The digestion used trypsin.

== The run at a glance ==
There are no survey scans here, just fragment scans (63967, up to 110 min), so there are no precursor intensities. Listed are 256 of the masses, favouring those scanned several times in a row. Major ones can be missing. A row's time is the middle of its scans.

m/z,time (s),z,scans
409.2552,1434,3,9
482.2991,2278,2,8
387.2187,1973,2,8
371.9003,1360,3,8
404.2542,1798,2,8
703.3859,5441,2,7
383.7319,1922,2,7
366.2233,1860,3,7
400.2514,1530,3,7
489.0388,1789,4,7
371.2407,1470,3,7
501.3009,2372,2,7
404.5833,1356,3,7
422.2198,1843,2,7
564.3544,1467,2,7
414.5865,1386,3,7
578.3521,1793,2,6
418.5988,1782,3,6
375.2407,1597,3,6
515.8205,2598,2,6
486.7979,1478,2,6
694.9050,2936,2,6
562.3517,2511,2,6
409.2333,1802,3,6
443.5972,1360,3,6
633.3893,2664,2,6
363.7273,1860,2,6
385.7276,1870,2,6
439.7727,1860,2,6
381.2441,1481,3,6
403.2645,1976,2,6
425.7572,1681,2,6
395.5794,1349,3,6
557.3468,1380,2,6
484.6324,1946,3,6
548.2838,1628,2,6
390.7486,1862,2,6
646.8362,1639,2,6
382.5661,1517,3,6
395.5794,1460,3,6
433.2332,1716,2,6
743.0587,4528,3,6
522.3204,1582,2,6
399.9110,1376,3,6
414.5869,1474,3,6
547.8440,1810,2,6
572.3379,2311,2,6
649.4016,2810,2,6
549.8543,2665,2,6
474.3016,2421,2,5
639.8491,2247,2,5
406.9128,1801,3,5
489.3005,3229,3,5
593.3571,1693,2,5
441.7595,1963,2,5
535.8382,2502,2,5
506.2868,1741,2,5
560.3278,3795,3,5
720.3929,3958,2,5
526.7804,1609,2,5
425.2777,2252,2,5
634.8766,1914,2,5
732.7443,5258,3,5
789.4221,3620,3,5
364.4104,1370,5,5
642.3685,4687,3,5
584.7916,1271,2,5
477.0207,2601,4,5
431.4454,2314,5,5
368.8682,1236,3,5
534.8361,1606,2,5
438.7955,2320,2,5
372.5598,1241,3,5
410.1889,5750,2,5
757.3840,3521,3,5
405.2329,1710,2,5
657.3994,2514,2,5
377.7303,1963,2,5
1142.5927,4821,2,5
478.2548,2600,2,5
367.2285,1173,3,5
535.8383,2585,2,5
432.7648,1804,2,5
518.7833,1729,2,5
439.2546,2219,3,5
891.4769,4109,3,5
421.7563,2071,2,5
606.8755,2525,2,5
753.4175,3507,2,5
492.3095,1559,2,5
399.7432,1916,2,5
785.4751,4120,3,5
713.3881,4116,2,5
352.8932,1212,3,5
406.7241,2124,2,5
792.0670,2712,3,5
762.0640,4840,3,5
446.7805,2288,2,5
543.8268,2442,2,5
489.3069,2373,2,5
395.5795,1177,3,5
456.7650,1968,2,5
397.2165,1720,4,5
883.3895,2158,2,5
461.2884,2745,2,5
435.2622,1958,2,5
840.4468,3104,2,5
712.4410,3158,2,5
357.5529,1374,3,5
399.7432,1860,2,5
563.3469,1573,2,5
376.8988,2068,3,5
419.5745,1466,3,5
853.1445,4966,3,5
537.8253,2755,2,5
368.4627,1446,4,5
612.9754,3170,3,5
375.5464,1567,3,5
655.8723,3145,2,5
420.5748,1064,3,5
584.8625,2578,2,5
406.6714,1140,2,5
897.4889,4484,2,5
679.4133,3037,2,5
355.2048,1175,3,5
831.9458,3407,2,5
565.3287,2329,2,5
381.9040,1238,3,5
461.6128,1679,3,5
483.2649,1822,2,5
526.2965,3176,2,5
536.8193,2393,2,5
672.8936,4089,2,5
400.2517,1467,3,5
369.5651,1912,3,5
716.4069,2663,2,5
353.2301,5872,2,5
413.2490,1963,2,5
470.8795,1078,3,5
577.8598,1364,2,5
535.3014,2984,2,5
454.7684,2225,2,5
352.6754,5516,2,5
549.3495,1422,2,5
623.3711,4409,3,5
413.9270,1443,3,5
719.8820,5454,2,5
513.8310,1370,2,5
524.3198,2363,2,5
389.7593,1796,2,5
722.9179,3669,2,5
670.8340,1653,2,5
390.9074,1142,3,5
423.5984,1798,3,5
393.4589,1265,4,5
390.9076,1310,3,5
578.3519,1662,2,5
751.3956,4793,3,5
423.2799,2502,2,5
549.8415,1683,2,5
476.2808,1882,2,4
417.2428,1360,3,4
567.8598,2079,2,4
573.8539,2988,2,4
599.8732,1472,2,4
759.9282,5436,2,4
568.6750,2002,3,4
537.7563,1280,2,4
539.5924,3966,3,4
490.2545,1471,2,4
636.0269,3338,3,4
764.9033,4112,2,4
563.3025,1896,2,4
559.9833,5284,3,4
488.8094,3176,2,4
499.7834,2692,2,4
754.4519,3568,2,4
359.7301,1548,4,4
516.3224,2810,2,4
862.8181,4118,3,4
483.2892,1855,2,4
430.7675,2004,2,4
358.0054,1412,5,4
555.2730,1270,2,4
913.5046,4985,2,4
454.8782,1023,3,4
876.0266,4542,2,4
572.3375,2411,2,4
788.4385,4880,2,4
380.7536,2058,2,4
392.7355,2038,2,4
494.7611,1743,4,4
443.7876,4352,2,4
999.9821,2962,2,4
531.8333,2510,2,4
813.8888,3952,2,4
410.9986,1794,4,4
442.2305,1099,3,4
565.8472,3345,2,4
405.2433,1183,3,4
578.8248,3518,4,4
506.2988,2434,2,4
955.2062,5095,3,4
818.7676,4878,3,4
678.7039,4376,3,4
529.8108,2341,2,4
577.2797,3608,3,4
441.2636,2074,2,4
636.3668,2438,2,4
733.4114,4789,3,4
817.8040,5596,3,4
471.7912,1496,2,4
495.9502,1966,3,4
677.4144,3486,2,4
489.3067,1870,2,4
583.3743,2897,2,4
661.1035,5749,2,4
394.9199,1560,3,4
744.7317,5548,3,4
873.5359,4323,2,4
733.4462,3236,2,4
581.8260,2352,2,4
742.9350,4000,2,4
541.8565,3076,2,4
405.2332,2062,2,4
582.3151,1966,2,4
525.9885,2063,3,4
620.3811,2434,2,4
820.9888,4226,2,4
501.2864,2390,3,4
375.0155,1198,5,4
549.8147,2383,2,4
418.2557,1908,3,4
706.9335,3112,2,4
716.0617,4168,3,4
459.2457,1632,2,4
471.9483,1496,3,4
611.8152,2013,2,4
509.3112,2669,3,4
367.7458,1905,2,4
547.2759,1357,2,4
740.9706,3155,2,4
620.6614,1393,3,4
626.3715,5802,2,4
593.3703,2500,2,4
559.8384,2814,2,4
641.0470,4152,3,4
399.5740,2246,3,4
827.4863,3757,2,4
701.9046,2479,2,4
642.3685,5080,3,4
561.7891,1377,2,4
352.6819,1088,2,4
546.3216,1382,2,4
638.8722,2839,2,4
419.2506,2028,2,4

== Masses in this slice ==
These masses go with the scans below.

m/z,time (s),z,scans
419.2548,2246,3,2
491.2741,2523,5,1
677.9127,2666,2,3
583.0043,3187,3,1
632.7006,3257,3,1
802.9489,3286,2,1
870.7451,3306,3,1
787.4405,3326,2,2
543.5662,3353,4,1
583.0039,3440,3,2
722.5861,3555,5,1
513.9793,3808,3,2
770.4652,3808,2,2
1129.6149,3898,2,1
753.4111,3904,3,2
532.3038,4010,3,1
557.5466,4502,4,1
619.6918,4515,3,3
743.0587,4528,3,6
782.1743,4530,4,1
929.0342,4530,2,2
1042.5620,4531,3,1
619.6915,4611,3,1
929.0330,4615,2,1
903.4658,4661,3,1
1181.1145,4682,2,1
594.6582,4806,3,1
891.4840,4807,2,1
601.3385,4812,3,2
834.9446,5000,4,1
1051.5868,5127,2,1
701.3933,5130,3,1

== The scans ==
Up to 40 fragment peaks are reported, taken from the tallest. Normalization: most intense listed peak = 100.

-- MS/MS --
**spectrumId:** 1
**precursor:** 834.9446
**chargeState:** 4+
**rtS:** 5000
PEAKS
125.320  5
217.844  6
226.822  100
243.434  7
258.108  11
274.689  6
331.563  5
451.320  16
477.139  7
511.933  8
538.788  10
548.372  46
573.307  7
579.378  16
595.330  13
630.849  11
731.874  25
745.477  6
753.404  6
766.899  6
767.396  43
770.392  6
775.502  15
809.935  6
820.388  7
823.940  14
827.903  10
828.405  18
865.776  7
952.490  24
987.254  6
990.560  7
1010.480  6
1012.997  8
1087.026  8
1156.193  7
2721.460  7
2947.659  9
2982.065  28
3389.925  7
Explained peaks: 548.372 y2, 767.396 b11(2+), 731.874 b10(2+), 952.490 b15(2+), 451.320 y1, 823.940 b12(2+), 595.330 b7(2+), 630.849 b8(2+), 258.108 internal-AGE, 538.788 b6(2+), 990.560 y7, 274.689 y2(2+)
Candidates:
1. (tmtpro)-LTHYEQLASDALAGEIVGSSAGGEQPK(tmtpro), 0.90

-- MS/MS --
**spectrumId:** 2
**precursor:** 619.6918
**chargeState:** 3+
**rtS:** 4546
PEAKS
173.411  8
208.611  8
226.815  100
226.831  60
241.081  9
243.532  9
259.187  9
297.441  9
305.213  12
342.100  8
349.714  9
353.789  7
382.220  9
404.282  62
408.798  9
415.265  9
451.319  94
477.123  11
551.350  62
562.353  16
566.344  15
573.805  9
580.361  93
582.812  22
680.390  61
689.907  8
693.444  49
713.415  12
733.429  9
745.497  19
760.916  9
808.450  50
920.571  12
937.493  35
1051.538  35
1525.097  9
Explained peaks: 451.319 y1, 580.361 y2, 551.350 b2, 404.282 b1, 680.390 b3, 808.450 b4, 693.444 y3, 1051.538 b6, 937.493 b5, 562.353 y2-H2O, 920.571 y5, 305.213 tag ion
Candidates:
1. (tmtpro)-VFEQENLLQ(deam)K(tmtpro), 0.99

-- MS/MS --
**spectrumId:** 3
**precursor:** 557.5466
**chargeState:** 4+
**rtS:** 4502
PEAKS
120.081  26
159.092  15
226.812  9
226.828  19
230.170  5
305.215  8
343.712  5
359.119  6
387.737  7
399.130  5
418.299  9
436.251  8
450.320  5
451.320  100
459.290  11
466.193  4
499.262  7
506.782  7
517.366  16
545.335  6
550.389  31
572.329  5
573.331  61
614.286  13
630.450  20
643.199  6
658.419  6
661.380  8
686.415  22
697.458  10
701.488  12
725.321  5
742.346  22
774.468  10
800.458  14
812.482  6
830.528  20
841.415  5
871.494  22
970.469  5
Explained peaks: 451.320 y1, 573.331 b3, 550.389 y2, 120.081 imm. F, 686.415 b4, 871.494 b6, 159.092 imm. W, 800.458 b5, 459.290 b2, 697.458 y3, 305.215 tag ion, 658.419 a4, 359.119 internal-DNE, 545.335 a3, 812.482 y4
Candidates:
1. (tmtpro)-PGNINAWDNEDFVK(tmtpro), 0.99

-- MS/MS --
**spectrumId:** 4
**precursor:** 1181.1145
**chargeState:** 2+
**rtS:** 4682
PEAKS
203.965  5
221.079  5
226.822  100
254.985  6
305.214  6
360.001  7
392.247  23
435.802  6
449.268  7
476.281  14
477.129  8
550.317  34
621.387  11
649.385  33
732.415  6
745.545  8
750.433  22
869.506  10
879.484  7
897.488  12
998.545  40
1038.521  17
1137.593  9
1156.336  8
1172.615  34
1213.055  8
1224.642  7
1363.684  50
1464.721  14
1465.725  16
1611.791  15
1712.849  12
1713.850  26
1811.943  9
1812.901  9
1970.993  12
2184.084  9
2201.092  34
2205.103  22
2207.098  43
Explained peaks: 1363.684 y13, 998.545 b7, 1172.615 precursor-NH3(2+), 550.317 b3, 649.385 b4, 392.247 b1, 750.433 b5, 1038.521 y10, 1465.725 y14 iso1, 1611.791 y15, 1464.721 y14, 476.281 y4, 1712.849 y16, 897.488 b6, 621.387 a4, 869.506 a6, 1137.593 y11, 1811.943 y17, 449.268 b2, 1224.642 b9, 879.484 b6-H2O, 305.214 tag ion, 732.415 b5-H2O
Candidates:
1. (tmtpro)-SGTVTFTPEVGSAAFETSLR, 0.99

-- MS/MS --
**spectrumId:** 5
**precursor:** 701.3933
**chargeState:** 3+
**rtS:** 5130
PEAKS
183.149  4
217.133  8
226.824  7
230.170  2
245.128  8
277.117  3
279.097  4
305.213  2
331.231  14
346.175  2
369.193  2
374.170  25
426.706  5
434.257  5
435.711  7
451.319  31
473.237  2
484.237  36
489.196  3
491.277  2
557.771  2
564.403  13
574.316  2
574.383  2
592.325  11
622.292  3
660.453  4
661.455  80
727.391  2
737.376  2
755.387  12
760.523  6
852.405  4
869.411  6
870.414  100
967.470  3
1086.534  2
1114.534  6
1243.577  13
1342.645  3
Explained peaks: 870.414 b5, 661.455 y3, 451.319 y1, 374.170 internal-PFE, 331.231 y3(2+), 564.403 y2, 1243.577 b8, 755.387 b4, 592.325 b3, 217.133 internal-PF-CO, 245.128 internal-PF, 1114.534 b7, 760.523 y4, 434.257 b1, 279.097 internal-YD, 852.405 b5-H2O, 967.470 b6, 1342.645 b9, 277.117 internal-FE, 489.196 internal-DPFE, 574.316 b3-H2O, 727.391 a4, 305.213 tag ion, 737.376 b4-H2O, 473.237 internal-PFEV, 491.277 b2, 1086.534 a7
Candidates:
1. (tmtpro)-EGTYDPFEVVPLK(tmtpro), 0.99

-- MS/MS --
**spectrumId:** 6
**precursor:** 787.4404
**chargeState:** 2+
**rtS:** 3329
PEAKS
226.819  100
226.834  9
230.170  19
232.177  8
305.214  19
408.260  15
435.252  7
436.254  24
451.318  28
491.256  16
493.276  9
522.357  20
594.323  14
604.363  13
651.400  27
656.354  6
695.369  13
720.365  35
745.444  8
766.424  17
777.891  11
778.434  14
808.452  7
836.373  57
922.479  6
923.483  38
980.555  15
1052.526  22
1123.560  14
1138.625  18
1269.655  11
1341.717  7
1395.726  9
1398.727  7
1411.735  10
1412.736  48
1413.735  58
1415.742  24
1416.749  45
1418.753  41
Explained peaks: 923.483 b6, 451.318 y1, 651.400 y3, 436.254 b1, 1052.526 b7, 522.357 y2, 305.214 tag ion, 1138.625 y8, 766.424 y4, 980.555 y6, 408.260 a1, 1123.560 b8, 594.323 b3, 778.434 precursor-H2O(2+), 695.369 b4, 493.276 b2, 808.452 b5
Candidates:
1. (tmtpro)-MGTTLDEAK(tmtpro), 0.99

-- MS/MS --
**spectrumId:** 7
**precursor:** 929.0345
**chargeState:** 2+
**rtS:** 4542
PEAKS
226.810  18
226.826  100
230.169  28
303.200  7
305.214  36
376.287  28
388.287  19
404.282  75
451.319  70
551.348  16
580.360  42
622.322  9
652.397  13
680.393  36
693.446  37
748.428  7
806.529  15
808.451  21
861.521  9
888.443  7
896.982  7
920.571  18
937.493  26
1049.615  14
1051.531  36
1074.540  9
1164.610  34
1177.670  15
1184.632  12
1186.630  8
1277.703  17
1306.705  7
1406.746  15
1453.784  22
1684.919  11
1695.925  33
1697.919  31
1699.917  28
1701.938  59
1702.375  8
Same neutral mass as scan 2, in a different charge state and at about the same time. Shared peaks include scan 2's b3, b4, b5, b6, y1, y2, y3 and y5.
Explained peaks: 404.282 b1, 451.319 y1, 580.360 y2, 693.446 y3, 1051.531 b6, 680.393 b3, 305.214 tag ion, 1164.610 b7, 376.287 a1, 937.493 b5, 1453.784 y9, 808.451 b4, 920.571 y5, 1277.703 b8, 551.348 b2, 1177.670 y7, 1406.746 b9, 806.529 y4, 1049.615 y6, 652.397 a3, 1306.705 y8
Candidates:
1. (tmtpro)-VFEQENLLQ(deam)K(tmtpro), 0.99

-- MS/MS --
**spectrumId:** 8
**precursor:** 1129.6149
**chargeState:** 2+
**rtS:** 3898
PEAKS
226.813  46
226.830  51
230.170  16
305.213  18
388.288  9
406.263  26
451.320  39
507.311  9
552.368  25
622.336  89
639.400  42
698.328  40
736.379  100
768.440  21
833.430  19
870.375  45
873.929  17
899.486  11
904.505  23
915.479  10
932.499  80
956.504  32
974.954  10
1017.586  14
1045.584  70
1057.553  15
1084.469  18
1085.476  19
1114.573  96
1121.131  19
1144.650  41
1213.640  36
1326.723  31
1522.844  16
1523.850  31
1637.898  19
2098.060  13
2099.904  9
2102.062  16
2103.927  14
Explained peaks: 736.379 b4, 1114.573 y8, 622.336 b3, 932.499 b6, 1045.584 b7, 639.400 y3, 1144.650 b8, 451.320 y1, 1213.640 y9, 956.504 y6, 1326.723 y10, 406.263 b1, 552.368 y2, 904.505 a6, 768.440 y4, 833.430 b5, 305.213 tag ion, 1522.844 y12, 1057.553 y7, 1017.586 a7, 899.486 y5, 915.479 b6-NH3, 507.311 b2
Candidates:
1. (tmtpro)-TTDNPVLVGTGMESTK(tmtpro), 0.99

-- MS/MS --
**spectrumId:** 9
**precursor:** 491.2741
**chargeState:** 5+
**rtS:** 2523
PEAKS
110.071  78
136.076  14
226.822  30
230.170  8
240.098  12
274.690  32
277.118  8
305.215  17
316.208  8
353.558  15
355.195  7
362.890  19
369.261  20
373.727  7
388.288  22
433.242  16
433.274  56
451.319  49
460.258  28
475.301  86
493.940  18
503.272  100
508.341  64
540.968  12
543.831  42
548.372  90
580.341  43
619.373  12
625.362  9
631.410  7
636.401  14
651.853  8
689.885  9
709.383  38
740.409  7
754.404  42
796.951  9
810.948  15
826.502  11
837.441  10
Explained peaks: 503.272 b7(3+), 548.372 y2, 475.301 b3(2+), 110.071 imm. H, 451.319 y1, 754.404 b7(2+), 543.831 b4(2+), 274.690 y2(2+), 460.258 b6(3+), 369.261 b1(2+), 362.890 b4(3+), 305.215 tag ion, 810.948 b8(2+), 136.076 imm. Y, 540.968 b8(3+), 625.362 b5(2+), 689.885 b6(2+), 631.410 y3-CH4SO
Candidates:
1. (tmtpro)-K(tmtpro)PDHYEEIHM(ox)PK(tmtpro), 0.99

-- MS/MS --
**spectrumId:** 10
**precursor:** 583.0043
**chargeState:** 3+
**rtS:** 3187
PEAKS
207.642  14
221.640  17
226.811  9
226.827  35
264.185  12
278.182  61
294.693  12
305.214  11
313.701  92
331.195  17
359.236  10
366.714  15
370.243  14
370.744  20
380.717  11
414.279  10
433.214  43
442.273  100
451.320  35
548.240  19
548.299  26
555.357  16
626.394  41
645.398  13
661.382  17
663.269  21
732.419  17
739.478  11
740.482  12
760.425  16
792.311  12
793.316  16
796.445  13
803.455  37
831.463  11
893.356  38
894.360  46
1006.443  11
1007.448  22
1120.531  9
Explained peaks: 803.455 b5, 451.320 y1, 548.299 b2, 661.382 b3, 732.419 b4, 760.425 y4, 645.398 y3, 294.693 y2(2+), 305.214 tag ion, 380.717 y4(2+), 831.463 y5
Candidates:
1. (tmtpro)-DQLAAIADGHK(tmtpro), 0.99
Apparently also in the isolation window: (tmtpro)-HLALITEDDGNSR (3+), giving 433.214 y4, 548.240 y5, 555.357 b2, 626.394 b3, 663.269 y6, 739.478 b4, 792.311 y7, 893.356 y8, 1006.443 y9

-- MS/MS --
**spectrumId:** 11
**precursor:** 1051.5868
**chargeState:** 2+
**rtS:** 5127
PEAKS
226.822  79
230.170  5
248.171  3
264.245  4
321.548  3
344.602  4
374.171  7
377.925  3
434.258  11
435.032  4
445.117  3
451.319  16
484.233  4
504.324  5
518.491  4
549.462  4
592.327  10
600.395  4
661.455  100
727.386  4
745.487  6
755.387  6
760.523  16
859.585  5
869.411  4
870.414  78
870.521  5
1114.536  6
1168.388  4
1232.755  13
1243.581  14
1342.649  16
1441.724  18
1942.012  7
Same neutral mass as scan 5, in a different charge state and at about the same time. The peaks in common include scan 5's b4, b5, b7, b8, b9, y1, y3 and y4.
Explained peaks: 661.455 y3, 870.414 b5, 1441.724 b10, 451.319 y1, 1342.649 b9, 760.523 y4, 1243.581 b8, 1232.755 y8, 434.258 b1, 592.327 b3, 374.171 internal-PFE, 755.387 b4, 1114.536 b7, 859.585 y5
Candidates:
1. (tmtpro)-EGTYDPFEVVPLK(tmtpro), 0.99

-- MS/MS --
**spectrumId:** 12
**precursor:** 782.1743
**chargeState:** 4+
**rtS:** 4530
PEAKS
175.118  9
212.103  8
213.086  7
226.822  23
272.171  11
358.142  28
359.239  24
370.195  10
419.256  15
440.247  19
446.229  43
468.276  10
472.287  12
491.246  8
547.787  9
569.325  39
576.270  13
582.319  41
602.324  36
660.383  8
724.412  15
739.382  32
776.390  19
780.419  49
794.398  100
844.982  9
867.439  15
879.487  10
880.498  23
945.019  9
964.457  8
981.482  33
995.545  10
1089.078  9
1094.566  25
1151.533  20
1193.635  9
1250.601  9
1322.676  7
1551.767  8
Explained peaks: 780.419 b4, 569.325 b2, 880.498 y13(2+), 724.412 y10(2+), 472.287 y4, 272.171 y2, 468.276 b1, 879.487 b5, 995.545 y15(2+), 844.982 y12(2+), 175.118 y1, 945.019 y14(2+), 660.383 y9(2+)
Candidates:
1. (tmtpro)-YTPNVADATEAQIQQATK(tmtpro)DSIPR, 0.99
Apparently also in the isolation window: (tmtpro)-NYPDPMEVLNQHGADALR (3+), giving 359.239 y3, 582.319 b2, 602.324 y6, 739.382 y7, 794.398 b4, 867.439 y8, 981.482 y9, 1094.566 y10, 1151.533 b7, 1193.635 y11, 1250.601 b8, 1322.676 y12

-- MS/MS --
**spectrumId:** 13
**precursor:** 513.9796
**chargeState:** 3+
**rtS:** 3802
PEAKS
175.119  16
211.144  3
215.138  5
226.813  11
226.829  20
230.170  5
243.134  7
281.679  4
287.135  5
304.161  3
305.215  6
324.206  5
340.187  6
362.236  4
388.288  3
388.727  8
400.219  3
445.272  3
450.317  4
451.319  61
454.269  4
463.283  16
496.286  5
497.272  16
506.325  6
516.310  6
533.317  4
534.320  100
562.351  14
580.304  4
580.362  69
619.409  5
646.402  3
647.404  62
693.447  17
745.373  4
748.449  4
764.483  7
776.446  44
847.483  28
Explained peaks: 534.320 b3, 580.362 y2, 647.404 b4, 451.319 y1, 776.446 b5, 847.483 b6, 693.447 y3, 463.283 b2, 562.351 y2-H2O, 764.483 y4, 243.134 internal-IE, 506.325 a3, 305.215 tag ion, 516.310 b3-H2O, 619.409 a4, 215.138 internal-IE-CO, 748.449 a5, 281.679 y2-H2O(2+), 362.236 b1, 445.272 b2-H2O
Candidates:
1. (tmtpro)-GTAIEALEK(tmtpro), 0.99

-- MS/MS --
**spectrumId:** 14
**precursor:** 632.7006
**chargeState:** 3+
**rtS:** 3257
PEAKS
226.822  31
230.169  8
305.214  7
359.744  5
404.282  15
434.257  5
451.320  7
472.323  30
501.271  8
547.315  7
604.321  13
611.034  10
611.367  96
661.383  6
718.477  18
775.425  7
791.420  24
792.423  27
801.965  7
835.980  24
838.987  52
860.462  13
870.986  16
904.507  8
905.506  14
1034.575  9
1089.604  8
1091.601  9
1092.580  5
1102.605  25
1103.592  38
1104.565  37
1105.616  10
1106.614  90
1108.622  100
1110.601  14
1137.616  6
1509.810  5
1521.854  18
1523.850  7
Explained peaks: 611.367 precursor-CH4SO(3+), 718.477 y4, 305.214 tag ion, 451.320 y1, 359.744 y4(2+), 434.257 b1
Candidates:
1. (tmtpro)-EAAM(ox)RGEIPGLK(tmtpro), 0.90

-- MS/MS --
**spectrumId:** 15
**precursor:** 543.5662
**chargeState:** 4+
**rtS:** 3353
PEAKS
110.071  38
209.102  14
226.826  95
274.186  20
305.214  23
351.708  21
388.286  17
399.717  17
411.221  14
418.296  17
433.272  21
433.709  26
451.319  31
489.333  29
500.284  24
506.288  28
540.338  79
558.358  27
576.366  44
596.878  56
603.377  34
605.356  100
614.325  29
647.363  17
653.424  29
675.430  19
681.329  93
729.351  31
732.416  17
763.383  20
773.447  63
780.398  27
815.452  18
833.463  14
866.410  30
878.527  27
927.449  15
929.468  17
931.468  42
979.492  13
Explained peaks: 540.338 b4(2+), 596.878 b5(2+), 110.071 imm. H, 729.351 y6, 866.410 y7, 614.325 y5, 653.424 b6(2+), 433.709 y7(2+), 500.284 y4, 305.214 tag ion, 433.272 b1, 274.186 y2, 647.363 b3, 979.492 y8
Candidates:
1. (tmtpro)-QVDK(tmtpro)ILHDNPEVR, 0.99

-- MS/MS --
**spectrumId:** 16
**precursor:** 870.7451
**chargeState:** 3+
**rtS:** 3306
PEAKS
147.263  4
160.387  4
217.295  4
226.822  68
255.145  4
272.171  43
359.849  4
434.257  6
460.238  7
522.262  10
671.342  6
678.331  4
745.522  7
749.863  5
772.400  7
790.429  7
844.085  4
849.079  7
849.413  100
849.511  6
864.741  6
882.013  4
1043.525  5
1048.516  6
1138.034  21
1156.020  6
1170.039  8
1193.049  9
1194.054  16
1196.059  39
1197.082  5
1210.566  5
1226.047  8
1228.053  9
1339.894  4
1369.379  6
Explained peaks: 849.413 precursor-CH4SO(3+), 272.171 y2, 522.262 y10(2+), 1170.039 b19(2+), 790.429 b4, 772.400 y8, 1048.516 b6, 864.741 precursor-H2O(3+), 671.342 y7, 434.257 b1, 1043.525 y10, 255.145 y2-NH3
Candidates:
1. (tmtpro)-ENELEEAVM(ox)SDRDTGAAAEPR, 0.90

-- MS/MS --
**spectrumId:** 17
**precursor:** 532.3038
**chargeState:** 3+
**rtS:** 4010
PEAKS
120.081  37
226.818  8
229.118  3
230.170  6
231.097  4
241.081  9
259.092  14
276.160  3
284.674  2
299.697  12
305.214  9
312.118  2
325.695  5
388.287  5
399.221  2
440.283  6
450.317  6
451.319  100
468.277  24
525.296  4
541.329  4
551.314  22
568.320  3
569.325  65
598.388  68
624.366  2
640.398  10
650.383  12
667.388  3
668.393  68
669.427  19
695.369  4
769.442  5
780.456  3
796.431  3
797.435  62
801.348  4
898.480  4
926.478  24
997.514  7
Explained peaks: 451.319 y1, 598.388 y2, 668.393 b3, 569.325 b2, 797.435 b4, 120.081 imm. F, 926.478 b5, 468.277 b1, 551.314 b2-H2O, 669.427 y3, 259.092 internal-EE, 299.697 y2(2+), 650.383 b3-H2O, 640.398 a3, 241.081 internal-EE-H2O, 305.214 tag ion, 997.514 b6, 440.283 a1, 769.442 a4, 541.329 a2, 898.480 a5, 231.097 internal-EE-CO, 229.118 internal-VE, 780.456 y4-H2O
Candidates:
1. (tmtpro)-YTVEEAFK(tmtpro), 0.99

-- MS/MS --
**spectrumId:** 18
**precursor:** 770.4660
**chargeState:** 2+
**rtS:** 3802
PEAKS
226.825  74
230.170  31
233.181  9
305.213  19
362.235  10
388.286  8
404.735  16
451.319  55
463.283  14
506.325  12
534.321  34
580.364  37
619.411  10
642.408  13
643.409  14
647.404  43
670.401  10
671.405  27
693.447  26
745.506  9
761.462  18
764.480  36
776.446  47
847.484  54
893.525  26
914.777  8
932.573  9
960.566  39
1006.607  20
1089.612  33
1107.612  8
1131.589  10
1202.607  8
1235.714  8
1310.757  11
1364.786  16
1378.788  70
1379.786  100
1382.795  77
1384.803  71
Same neutral mass as scan 13, in a different charge state and at about the same time. Recurring here: scan 13's b3, b4, b5, b6, y1, y2, y3 and y4.
Explained peaks: 451.319 y1, 847.484 b6, 776.446 b5, 647.404 b4, 960.566 b7, 580.364 y2, 764.480 y4, 534.321 b3, 1089.612 b8, 693.447 y3, 893.525 y5, 1006.607 y6, 305.213 tag ion, 761.462 precursor-H2O(2+), 463.283 b2, 506.325 a3, 362.235 b1, 619.411 a4, 932.573 a7
Candidates:
1. (tmtpro)-GTAIEALEK(tmtpro), 0.99

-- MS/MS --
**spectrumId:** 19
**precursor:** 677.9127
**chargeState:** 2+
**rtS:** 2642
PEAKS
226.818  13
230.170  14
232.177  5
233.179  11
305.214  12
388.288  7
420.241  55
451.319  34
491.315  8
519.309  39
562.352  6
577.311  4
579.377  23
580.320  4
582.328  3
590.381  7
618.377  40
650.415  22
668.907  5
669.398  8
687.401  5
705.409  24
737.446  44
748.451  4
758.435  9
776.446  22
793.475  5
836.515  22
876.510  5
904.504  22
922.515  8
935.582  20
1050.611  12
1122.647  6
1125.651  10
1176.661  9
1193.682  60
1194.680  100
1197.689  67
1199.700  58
Explained peaks: 420.241 b1, 737.446 y4, 618.377 b3, 519.309 b2, 451.319 y1, 705.409 b4, 579.377 y2, 904.504 b6, 650.415 y3, 836.515 y5, 776.446 b5, 935.582 y6, 305.214 tag ion, 758.435 b5-H2O, 491.315 a2, 669.398 precursor-NH3(2+), 590.381 a3, 562.352 y2-NH3, 876.510 a6, 687.401 b4-H2O, 668.907 precursor-H2O(2+), 748.451 a5
Candidates:
1. (tmtpro)-DVVSAQK(tmtpro), 0.99

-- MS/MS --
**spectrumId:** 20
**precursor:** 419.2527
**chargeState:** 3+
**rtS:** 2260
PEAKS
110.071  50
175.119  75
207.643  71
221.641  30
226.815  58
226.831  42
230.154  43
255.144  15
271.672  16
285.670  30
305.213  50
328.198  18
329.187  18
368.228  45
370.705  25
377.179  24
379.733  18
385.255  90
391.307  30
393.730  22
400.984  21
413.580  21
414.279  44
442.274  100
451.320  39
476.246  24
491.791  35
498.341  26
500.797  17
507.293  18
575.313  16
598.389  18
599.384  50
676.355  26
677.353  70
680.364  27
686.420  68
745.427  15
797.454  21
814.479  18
Explained peaks: 442.274 b1, 385.255 y3, 175.119 y1, 686.420 y6, 599.384 y5, 305.213 tag ion, 110.071 imm. H, 368.228 y3-NH3, 414.279 a1, 285.670 b2(2+), 221.641 b1(2+), 498.341 y4, 370.705 b4-H2O(2+), 797.454 y7-NH3, 413.580 precursor-NH3(3+), 329.187 b3(2+), 814.479 y7
Candidates:
1. (tmtpro)-HQSTLPLR, 0.99

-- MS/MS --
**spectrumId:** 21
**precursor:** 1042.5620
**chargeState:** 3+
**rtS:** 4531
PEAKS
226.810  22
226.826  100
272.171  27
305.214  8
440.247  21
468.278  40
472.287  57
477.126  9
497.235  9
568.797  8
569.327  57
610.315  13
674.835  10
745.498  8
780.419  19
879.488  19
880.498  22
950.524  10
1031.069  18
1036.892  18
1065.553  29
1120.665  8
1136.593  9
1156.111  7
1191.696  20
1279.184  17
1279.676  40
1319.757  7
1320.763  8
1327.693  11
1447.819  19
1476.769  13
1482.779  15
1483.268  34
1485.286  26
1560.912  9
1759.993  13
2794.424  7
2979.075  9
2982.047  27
Same neutral mass as scan 12, in a different charge state and at about the same time. Recurring here: that scan's b1, b2, b4, b5, y2, y4 and y13(2+).
Explained peaks: 472.287 y4, 569.327 b2, 1279.676 y21(2+) iso1, 468.278 b1, 1065.553 b7, 272.171 y2, 880.498 y13(2+), 1191.696 y8, 1447.819 y10, 780.419 b4, 879.488 b5, 1036.892 precursor-NH3(3+), 1031.069 y16(2+), 1279.184 y21(2+), 1759.993 y13, 1327.693 b19(2+), 950.524 b6, 497.235 internal-PNVAD, 1560.912 y11, 1136.593 b8, 305.214 tag ion, 1120.665 y7, 1320.763 y9 iso1, 1319.757 y9
Candidates:
1. (tmtpro)-YTPNVADATEAQIQQATK(tmtpro)DSIPR, 0.99

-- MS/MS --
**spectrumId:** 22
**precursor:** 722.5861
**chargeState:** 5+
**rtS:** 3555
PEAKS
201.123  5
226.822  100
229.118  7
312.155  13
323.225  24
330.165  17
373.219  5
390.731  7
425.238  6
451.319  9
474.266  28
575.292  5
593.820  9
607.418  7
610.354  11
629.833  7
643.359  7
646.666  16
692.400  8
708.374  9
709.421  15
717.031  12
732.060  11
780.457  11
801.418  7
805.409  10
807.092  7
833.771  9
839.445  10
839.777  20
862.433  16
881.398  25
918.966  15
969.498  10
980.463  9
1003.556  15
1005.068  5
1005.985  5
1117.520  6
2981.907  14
Explained peaks: -
Candidates: unidentified

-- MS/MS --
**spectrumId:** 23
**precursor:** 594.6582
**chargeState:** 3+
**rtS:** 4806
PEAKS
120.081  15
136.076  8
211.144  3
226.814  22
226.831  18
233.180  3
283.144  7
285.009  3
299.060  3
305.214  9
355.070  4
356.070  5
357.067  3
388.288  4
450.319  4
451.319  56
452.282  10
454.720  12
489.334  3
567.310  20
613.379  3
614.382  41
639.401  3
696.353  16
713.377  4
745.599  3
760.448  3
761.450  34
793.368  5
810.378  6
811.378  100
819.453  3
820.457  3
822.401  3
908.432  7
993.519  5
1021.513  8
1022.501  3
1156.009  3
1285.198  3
Explained peaks: 811.378 b4, 451.319 y1, 614.382 y2, 761.450 y3, 567.310 b2, 696.353 b3, 120.081 imm. F, 452.282 b1, 305.214 tag ion, 136.076 imm. Y, 1021.513 b6, 908.432 b5, 993.519 a6, 793.368 b4-H2O, 211.144 internal-PI
Candidates:
1. (tmtpro)-FDEDPIFYK(tmtpro), 0.99

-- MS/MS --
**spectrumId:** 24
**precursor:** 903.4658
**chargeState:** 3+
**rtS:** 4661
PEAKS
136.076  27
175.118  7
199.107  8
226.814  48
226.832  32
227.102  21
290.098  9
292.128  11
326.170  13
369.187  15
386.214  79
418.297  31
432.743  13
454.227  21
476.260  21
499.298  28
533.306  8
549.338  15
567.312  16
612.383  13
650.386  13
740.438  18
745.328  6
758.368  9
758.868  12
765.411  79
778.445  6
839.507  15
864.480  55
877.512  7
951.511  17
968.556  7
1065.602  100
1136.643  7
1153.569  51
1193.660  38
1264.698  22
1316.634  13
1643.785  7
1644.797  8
Explained peaks: 1065.602 y9, 386.214 y3, 765.411 b4, 864.480 b5, 1153.569 b8, 1193.660 y11, 418.297 b1, 499.298 y4, 136.076 imm. Y, 1264.698 y12, 227.102 internal-PE, 476.260 y8-NH3(2+), 454.227 internal-PEVQ, 740.438 y6, 951.511 b6, 567.312 internal-PEVQI, 369.187 y3-NH3, 839.507 y7, 549.338 b2, 326.170 internal-PEV, 612.383 y5, 1316.634 b9, 650.386 b3, 292.128 internal-YQ, 290.098 internal-SSD, 1644.797 b13 iso1, 533.306 y9(2+), 199.107 internal-PE-CO, 1643.785 b13, 1136.643 y10, 175.118 y1, 968.556 y8
Candidates:
1. (tmtpro)-IMTDVSSDYQAGAPEVQIIPNR, 0.99

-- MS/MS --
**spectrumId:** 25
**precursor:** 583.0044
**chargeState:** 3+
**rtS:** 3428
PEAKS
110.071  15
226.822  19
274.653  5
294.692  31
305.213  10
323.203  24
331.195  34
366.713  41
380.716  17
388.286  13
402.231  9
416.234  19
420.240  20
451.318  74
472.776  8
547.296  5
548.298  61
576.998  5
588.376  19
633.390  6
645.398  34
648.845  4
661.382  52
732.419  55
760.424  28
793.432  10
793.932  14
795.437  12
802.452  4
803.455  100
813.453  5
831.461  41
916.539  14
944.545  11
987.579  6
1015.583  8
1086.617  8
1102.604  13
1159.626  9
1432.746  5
Same precursor as scan 10, but 4 min later. Recurring here: scan 10's b4, b5, y1, y2(2+), y3, y4, y4(2+) and y5.
Explained peaks: 803.455 b5, 451.318 y1, 548.298 b2, 732.419 b4, 661.382 b3, 831.461 y5, 645.398 y3, 294.692 y2(2+), 760.424 y4, 323.203 y3(2+), 420.240 b1, 416.234 y5(2+), 588.376 y2, 380.716 y4(2+), 110.071 imm. H, 916.539 b6, 1102.604 b8, 944.545 y6, 305.213 tag ion, 1159.626 b9, 1015.583 y7, 472.776 y6(2+), 1086.617 y8, 987.579 b7, 633.390 a3, 813.453 y5-H2O, 576.998 precursor-H2O(3+), 648.845 b10(2+)
Candidates:
1. (tmtpro)-DQLAAIADGHK(tmtpro), 0.99

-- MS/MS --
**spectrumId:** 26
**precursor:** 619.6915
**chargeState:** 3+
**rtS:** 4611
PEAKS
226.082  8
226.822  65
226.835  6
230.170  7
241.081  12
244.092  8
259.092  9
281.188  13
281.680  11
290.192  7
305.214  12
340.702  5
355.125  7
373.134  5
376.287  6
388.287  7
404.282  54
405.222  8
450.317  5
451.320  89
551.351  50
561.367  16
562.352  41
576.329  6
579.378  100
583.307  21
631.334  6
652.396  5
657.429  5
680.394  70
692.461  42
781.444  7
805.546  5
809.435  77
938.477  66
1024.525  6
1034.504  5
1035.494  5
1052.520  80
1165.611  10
Same precursor as scan 2. A modification may sit on another residue here, which would move the fragments between the two sites. Recurring here: scan 2's b1, b2, b3 and y1.
Explained peaks: 579.378 y2, 451.320 y1, 1052.520 b6, 809.435 b4, 680.394 b3, 938.477 b5, 404.282 b1, 551.351 b2, 692.461 y3, 562.352 y2-NH3, 561.367 y2-H2O, 305.214 tag ion, 241.081 internal-EQ(deam)-H2O, 281.680 y2-NH3(2+), 1165.611 b7, 259.092 internal-EQ(deam), 244.092 internal-EN, 226.082 internal-EN-H2O, 290.192 y2(2+), 355.125 internal-Q(deam)EN-H2O, 781.444 a4, 376.287 a1, 1024.525 a6, 805.546 y4, 373.134 internal-Q(deam)EN, 1035.494 b6-NH3, 652.396 a3, 1034.504 b6-H2O
Candidates:
1. (tmtpro)-VFEQ(deam)ENLLQK(tmtpro), 0.99

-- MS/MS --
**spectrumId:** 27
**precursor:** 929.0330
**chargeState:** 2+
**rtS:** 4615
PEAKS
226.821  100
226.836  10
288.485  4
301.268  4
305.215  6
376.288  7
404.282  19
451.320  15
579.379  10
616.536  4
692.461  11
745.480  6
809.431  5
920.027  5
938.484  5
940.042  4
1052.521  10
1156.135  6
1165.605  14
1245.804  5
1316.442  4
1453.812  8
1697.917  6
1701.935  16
The same neutral mass as scan 26, at another charge and at about the same time. The peaks in common include that scan's b1, b4, b5, b6, b7, y1, y2 and y3.
Explained peaks: 404.282 b1, 451.320 y1, 1165.605 b7, 692.461 y3, 579.379 y2, 1052.521 b6, 376.288 a1, 305.215 tag ion, 938.484 b5, 809.431 b4, 920.027 precursor-H2O(2+)
Candidates:
1. (tmtpro)-VFEQ(deam)ENLLQK(tmtpro), 0.95

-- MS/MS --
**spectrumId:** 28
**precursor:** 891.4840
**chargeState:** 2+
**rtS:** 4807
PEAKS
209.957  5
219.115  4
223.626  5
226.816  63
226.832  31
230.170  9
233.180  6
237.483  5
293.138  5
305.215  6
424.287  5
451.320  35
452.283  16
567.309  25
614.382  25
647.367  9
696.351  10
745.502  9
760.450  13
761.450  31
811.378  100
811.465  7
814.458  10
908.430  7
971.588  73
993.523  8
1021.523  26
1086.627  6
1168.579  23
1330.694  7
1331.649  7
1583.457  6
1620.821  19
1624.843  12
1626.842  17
Same neutral mass as scan 23, at another charge and at about the same time. The peaks in common include that scan's b2, b3, b4, b5, b6, y1, y2 and y3.
Explained peaks: 811.378 b4, 971.588 y5, 451.320 y1, 761.450 y3, 1021.523 b6, 567.309 b2, 614.382 y2, 1168.579 b7, 452.283 b1, 696.351 b3, 993.523 a6, 908.430 b5, 1330.694 y8, 1331.649 b8, 305.215 tag ion, 424.287 a1
Candidates:
1. (tmtpro)-FDEDPIFYK(tmtpro), 0.99

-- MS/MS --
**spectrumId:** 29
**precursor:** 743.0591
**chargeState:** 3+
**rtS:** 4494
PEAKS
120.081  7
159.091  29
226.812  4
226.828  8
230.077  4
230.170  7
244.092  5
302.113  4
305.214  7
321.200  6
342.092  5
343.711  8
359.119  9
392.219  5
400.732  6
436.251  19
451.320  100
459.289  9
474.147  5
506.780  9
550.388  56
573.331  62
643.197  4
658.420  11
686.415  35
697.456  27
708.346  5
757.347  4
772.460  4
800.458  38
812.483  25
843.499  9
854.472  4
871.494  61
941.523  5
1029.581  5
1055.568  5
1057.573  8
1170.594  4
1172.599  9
Same neutral mass as scan 3, in a different charge state and at about the same time. Shared peaks include that scan's b3, b4, b5, b6, y1, y2, y3 and y4.
Explained peaks: 451.320 y1, 573.331 b3, 871.494 b6, 550.388 y2, 800.458 b5, 686.415 b4, 159.091 imm. W, 697.456 y3, 812.483 y4, 658.420 a4, 359.119 internal-DNE, 843.499 a6, 459.289 b2, 1172.599 b8, 1057.573 b7, 305.214 tag ion, 120.081 imm. F, 474.147 internal-DNED, 244.092 internal-NE, 1029.581 a7, 1055.568 y6, 941.523 y5, 302.113 internal-WD, 1170.594 y7, 772.460 a5, 854.472 b6-NH3, 230.077 internal-DN
Candidates:
1. (tmtpro)-PGNINAWDNEDFVK(tmtpro), 0.99

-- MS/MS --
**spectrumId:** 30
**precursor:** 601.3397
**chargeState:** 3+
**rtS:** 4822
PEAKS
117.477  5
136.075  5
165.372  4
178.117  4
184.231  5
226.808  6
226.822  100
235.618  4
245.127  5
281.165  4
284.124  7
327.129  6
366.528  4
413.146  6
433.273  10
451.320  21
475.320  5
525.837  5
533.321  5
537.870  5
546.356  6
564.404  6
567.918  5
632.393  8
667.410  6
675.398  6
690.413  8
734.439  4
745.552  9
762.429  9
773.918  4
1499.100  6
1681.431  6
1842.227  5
Explained peaks: -
Candidates: not identified

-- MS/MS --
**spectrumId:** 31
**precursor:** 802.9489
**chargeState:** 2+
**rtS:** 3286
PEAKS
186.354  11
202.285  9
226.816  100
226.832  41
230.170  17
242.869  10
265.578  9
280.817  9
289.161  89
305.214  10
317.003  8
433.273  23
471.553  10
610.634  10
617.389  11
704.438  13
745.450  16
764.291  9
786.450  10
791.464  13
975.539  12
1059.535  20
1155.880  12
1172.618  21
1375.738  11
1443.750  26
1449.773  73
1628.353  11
Explained peaks: 289.161 y2, 433.273 b1, 1172.618 y11, 1059.535 y10, 704.438 b4, 791.464 b5, 975.539 b7, 617.389 b3, 305.214 tag ion
Candidates:
1. (tmtpro)-QLASSPSIIDNR, 0.99

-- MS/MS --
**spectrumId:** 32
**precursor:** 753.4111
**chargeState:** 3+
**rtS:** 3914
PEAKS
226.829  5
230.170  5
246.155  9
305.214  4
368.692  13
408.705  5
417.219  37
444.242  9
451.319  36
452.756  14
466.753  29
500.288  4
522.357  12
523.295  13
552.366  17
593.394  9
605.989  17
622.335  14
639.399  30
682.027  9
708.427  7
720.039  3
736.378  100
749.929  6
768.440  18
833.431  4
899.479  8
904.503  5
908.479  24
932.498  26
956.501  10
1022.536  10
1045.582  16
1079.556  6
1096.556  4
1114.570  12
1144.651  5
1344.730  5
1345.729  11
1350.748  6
Same neutral mass as scan 8, at another charge and at about the same time. The peaks in common include that scan's b8, y1, y2, y3, y4, y5, y6 and y8.
Explained peaks: 736.378 b4, 451.319 y1, 639.399 y3, 932.498 b6, 768.440 y4, 552.366 y2, 1045.582 b7, 622.335 b3, 1114.570 y8, 956.501 y6, 899.479 y5, 1144.651 b8, 904.503 a6, 833.431 b5, 305.214 tag ion, 1096.556 y8-H2O
Candidates:
1. (tmtpro)-TTDNPVLVGTGMESTK(tmtpro), 0.99

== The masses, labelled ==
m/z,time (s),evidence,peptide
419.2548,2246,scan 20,(tmtpro)-HQSTLPLR
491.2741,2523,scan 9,(tmtpro)-K(tmtpro)PDHYEEIHM(ox)PK(tmtpro)
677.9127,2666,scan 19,(tmtpro)-DVVSAQK(tmtpro)
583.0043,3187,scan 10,(tmtpro)-DQLAAIADGHK(tmtpro)
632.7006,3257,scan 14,(tmtpro)-EAAM(ox)RGEIPGLK(tmtpro)
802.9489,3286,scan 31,(tmtpro)-QLASSPSIIDNR
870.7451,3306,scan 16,(tmtpro)-ENELEEAVM(ox)SDRDTGAAAEPR
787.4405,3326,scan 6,(tmtpro)-MGTTLDEAK(tmtpro)
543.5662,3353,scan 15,(tmtpro)-QVDK(tmtpro)ILHDNPEVR
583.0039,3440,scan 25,(tmtpro)-DQLAAIADGHK(tmtpro)
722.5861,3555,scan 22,unlabelled
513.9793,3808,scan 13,(tmtpro)-GTAIEALEK(tmtpro)
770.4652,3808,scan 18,(tmtpro)-GTAIEALEK(tmtpro)
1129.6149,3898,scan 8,(tmtpro)-TTDNPVLVGTGMESTK(tmtpro)
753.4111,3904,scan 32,(tmtpro)-TTDNPVLVGTGMESTK(tmtpro)
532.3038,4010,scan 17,(tmtpro)-YTVEEAFK(tmtpro)
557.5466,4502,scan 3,(tmtpro)-PGNINAWDNEDFVK(tmtpro)
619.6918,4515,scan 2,(tmtpro)-VFEQENLLQ(deam)K(tmtpro)
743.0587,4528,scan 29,(tmtpro)-PGNINAWDNEDFVK(tmtpro)
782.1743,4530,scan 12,(tmtpro)-YTPNVADATEAQIQQATK(tmtpro)DSIPR
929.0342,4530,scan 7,(tmtpro)-VFEQENLLQ(deam)K(tmtpro)
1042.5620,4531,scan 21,(tmtpro)-YTPNVADATEAQIQQATK(tmtpro)DSIPR
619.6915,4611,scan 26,(tmtpro)-VFEQ(deam)ENLLQK(tmtpro)
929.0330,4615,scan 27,(tmtpro)-VFEQ(deam)ENLLQK(tmtpro)
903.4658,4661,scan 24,(tmtpro)-IMTDVSSDYQAGAPEVQIIPNR
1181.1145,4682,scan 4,(tmtpro)-SGTVTFTPEVGSAAFETSLR
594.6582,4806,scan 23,(tmtpro)-FDEDPIFYK(tmtpro)
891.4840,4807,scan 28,(tmtpro)-FDEDPIFYK(tmtpro)
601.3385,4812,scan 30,unlabelled
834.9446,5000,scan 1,(tmtpro)-LTHYEQLASDALAGEIVGSSAGGEQPK(tmtpro)
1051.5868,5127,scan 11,(tmtpro)-EGTYDPFEVVPLK(tmtpro)
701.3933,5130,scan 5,(tmtpro)-EGTYDPFEVVPLK(tmtpro)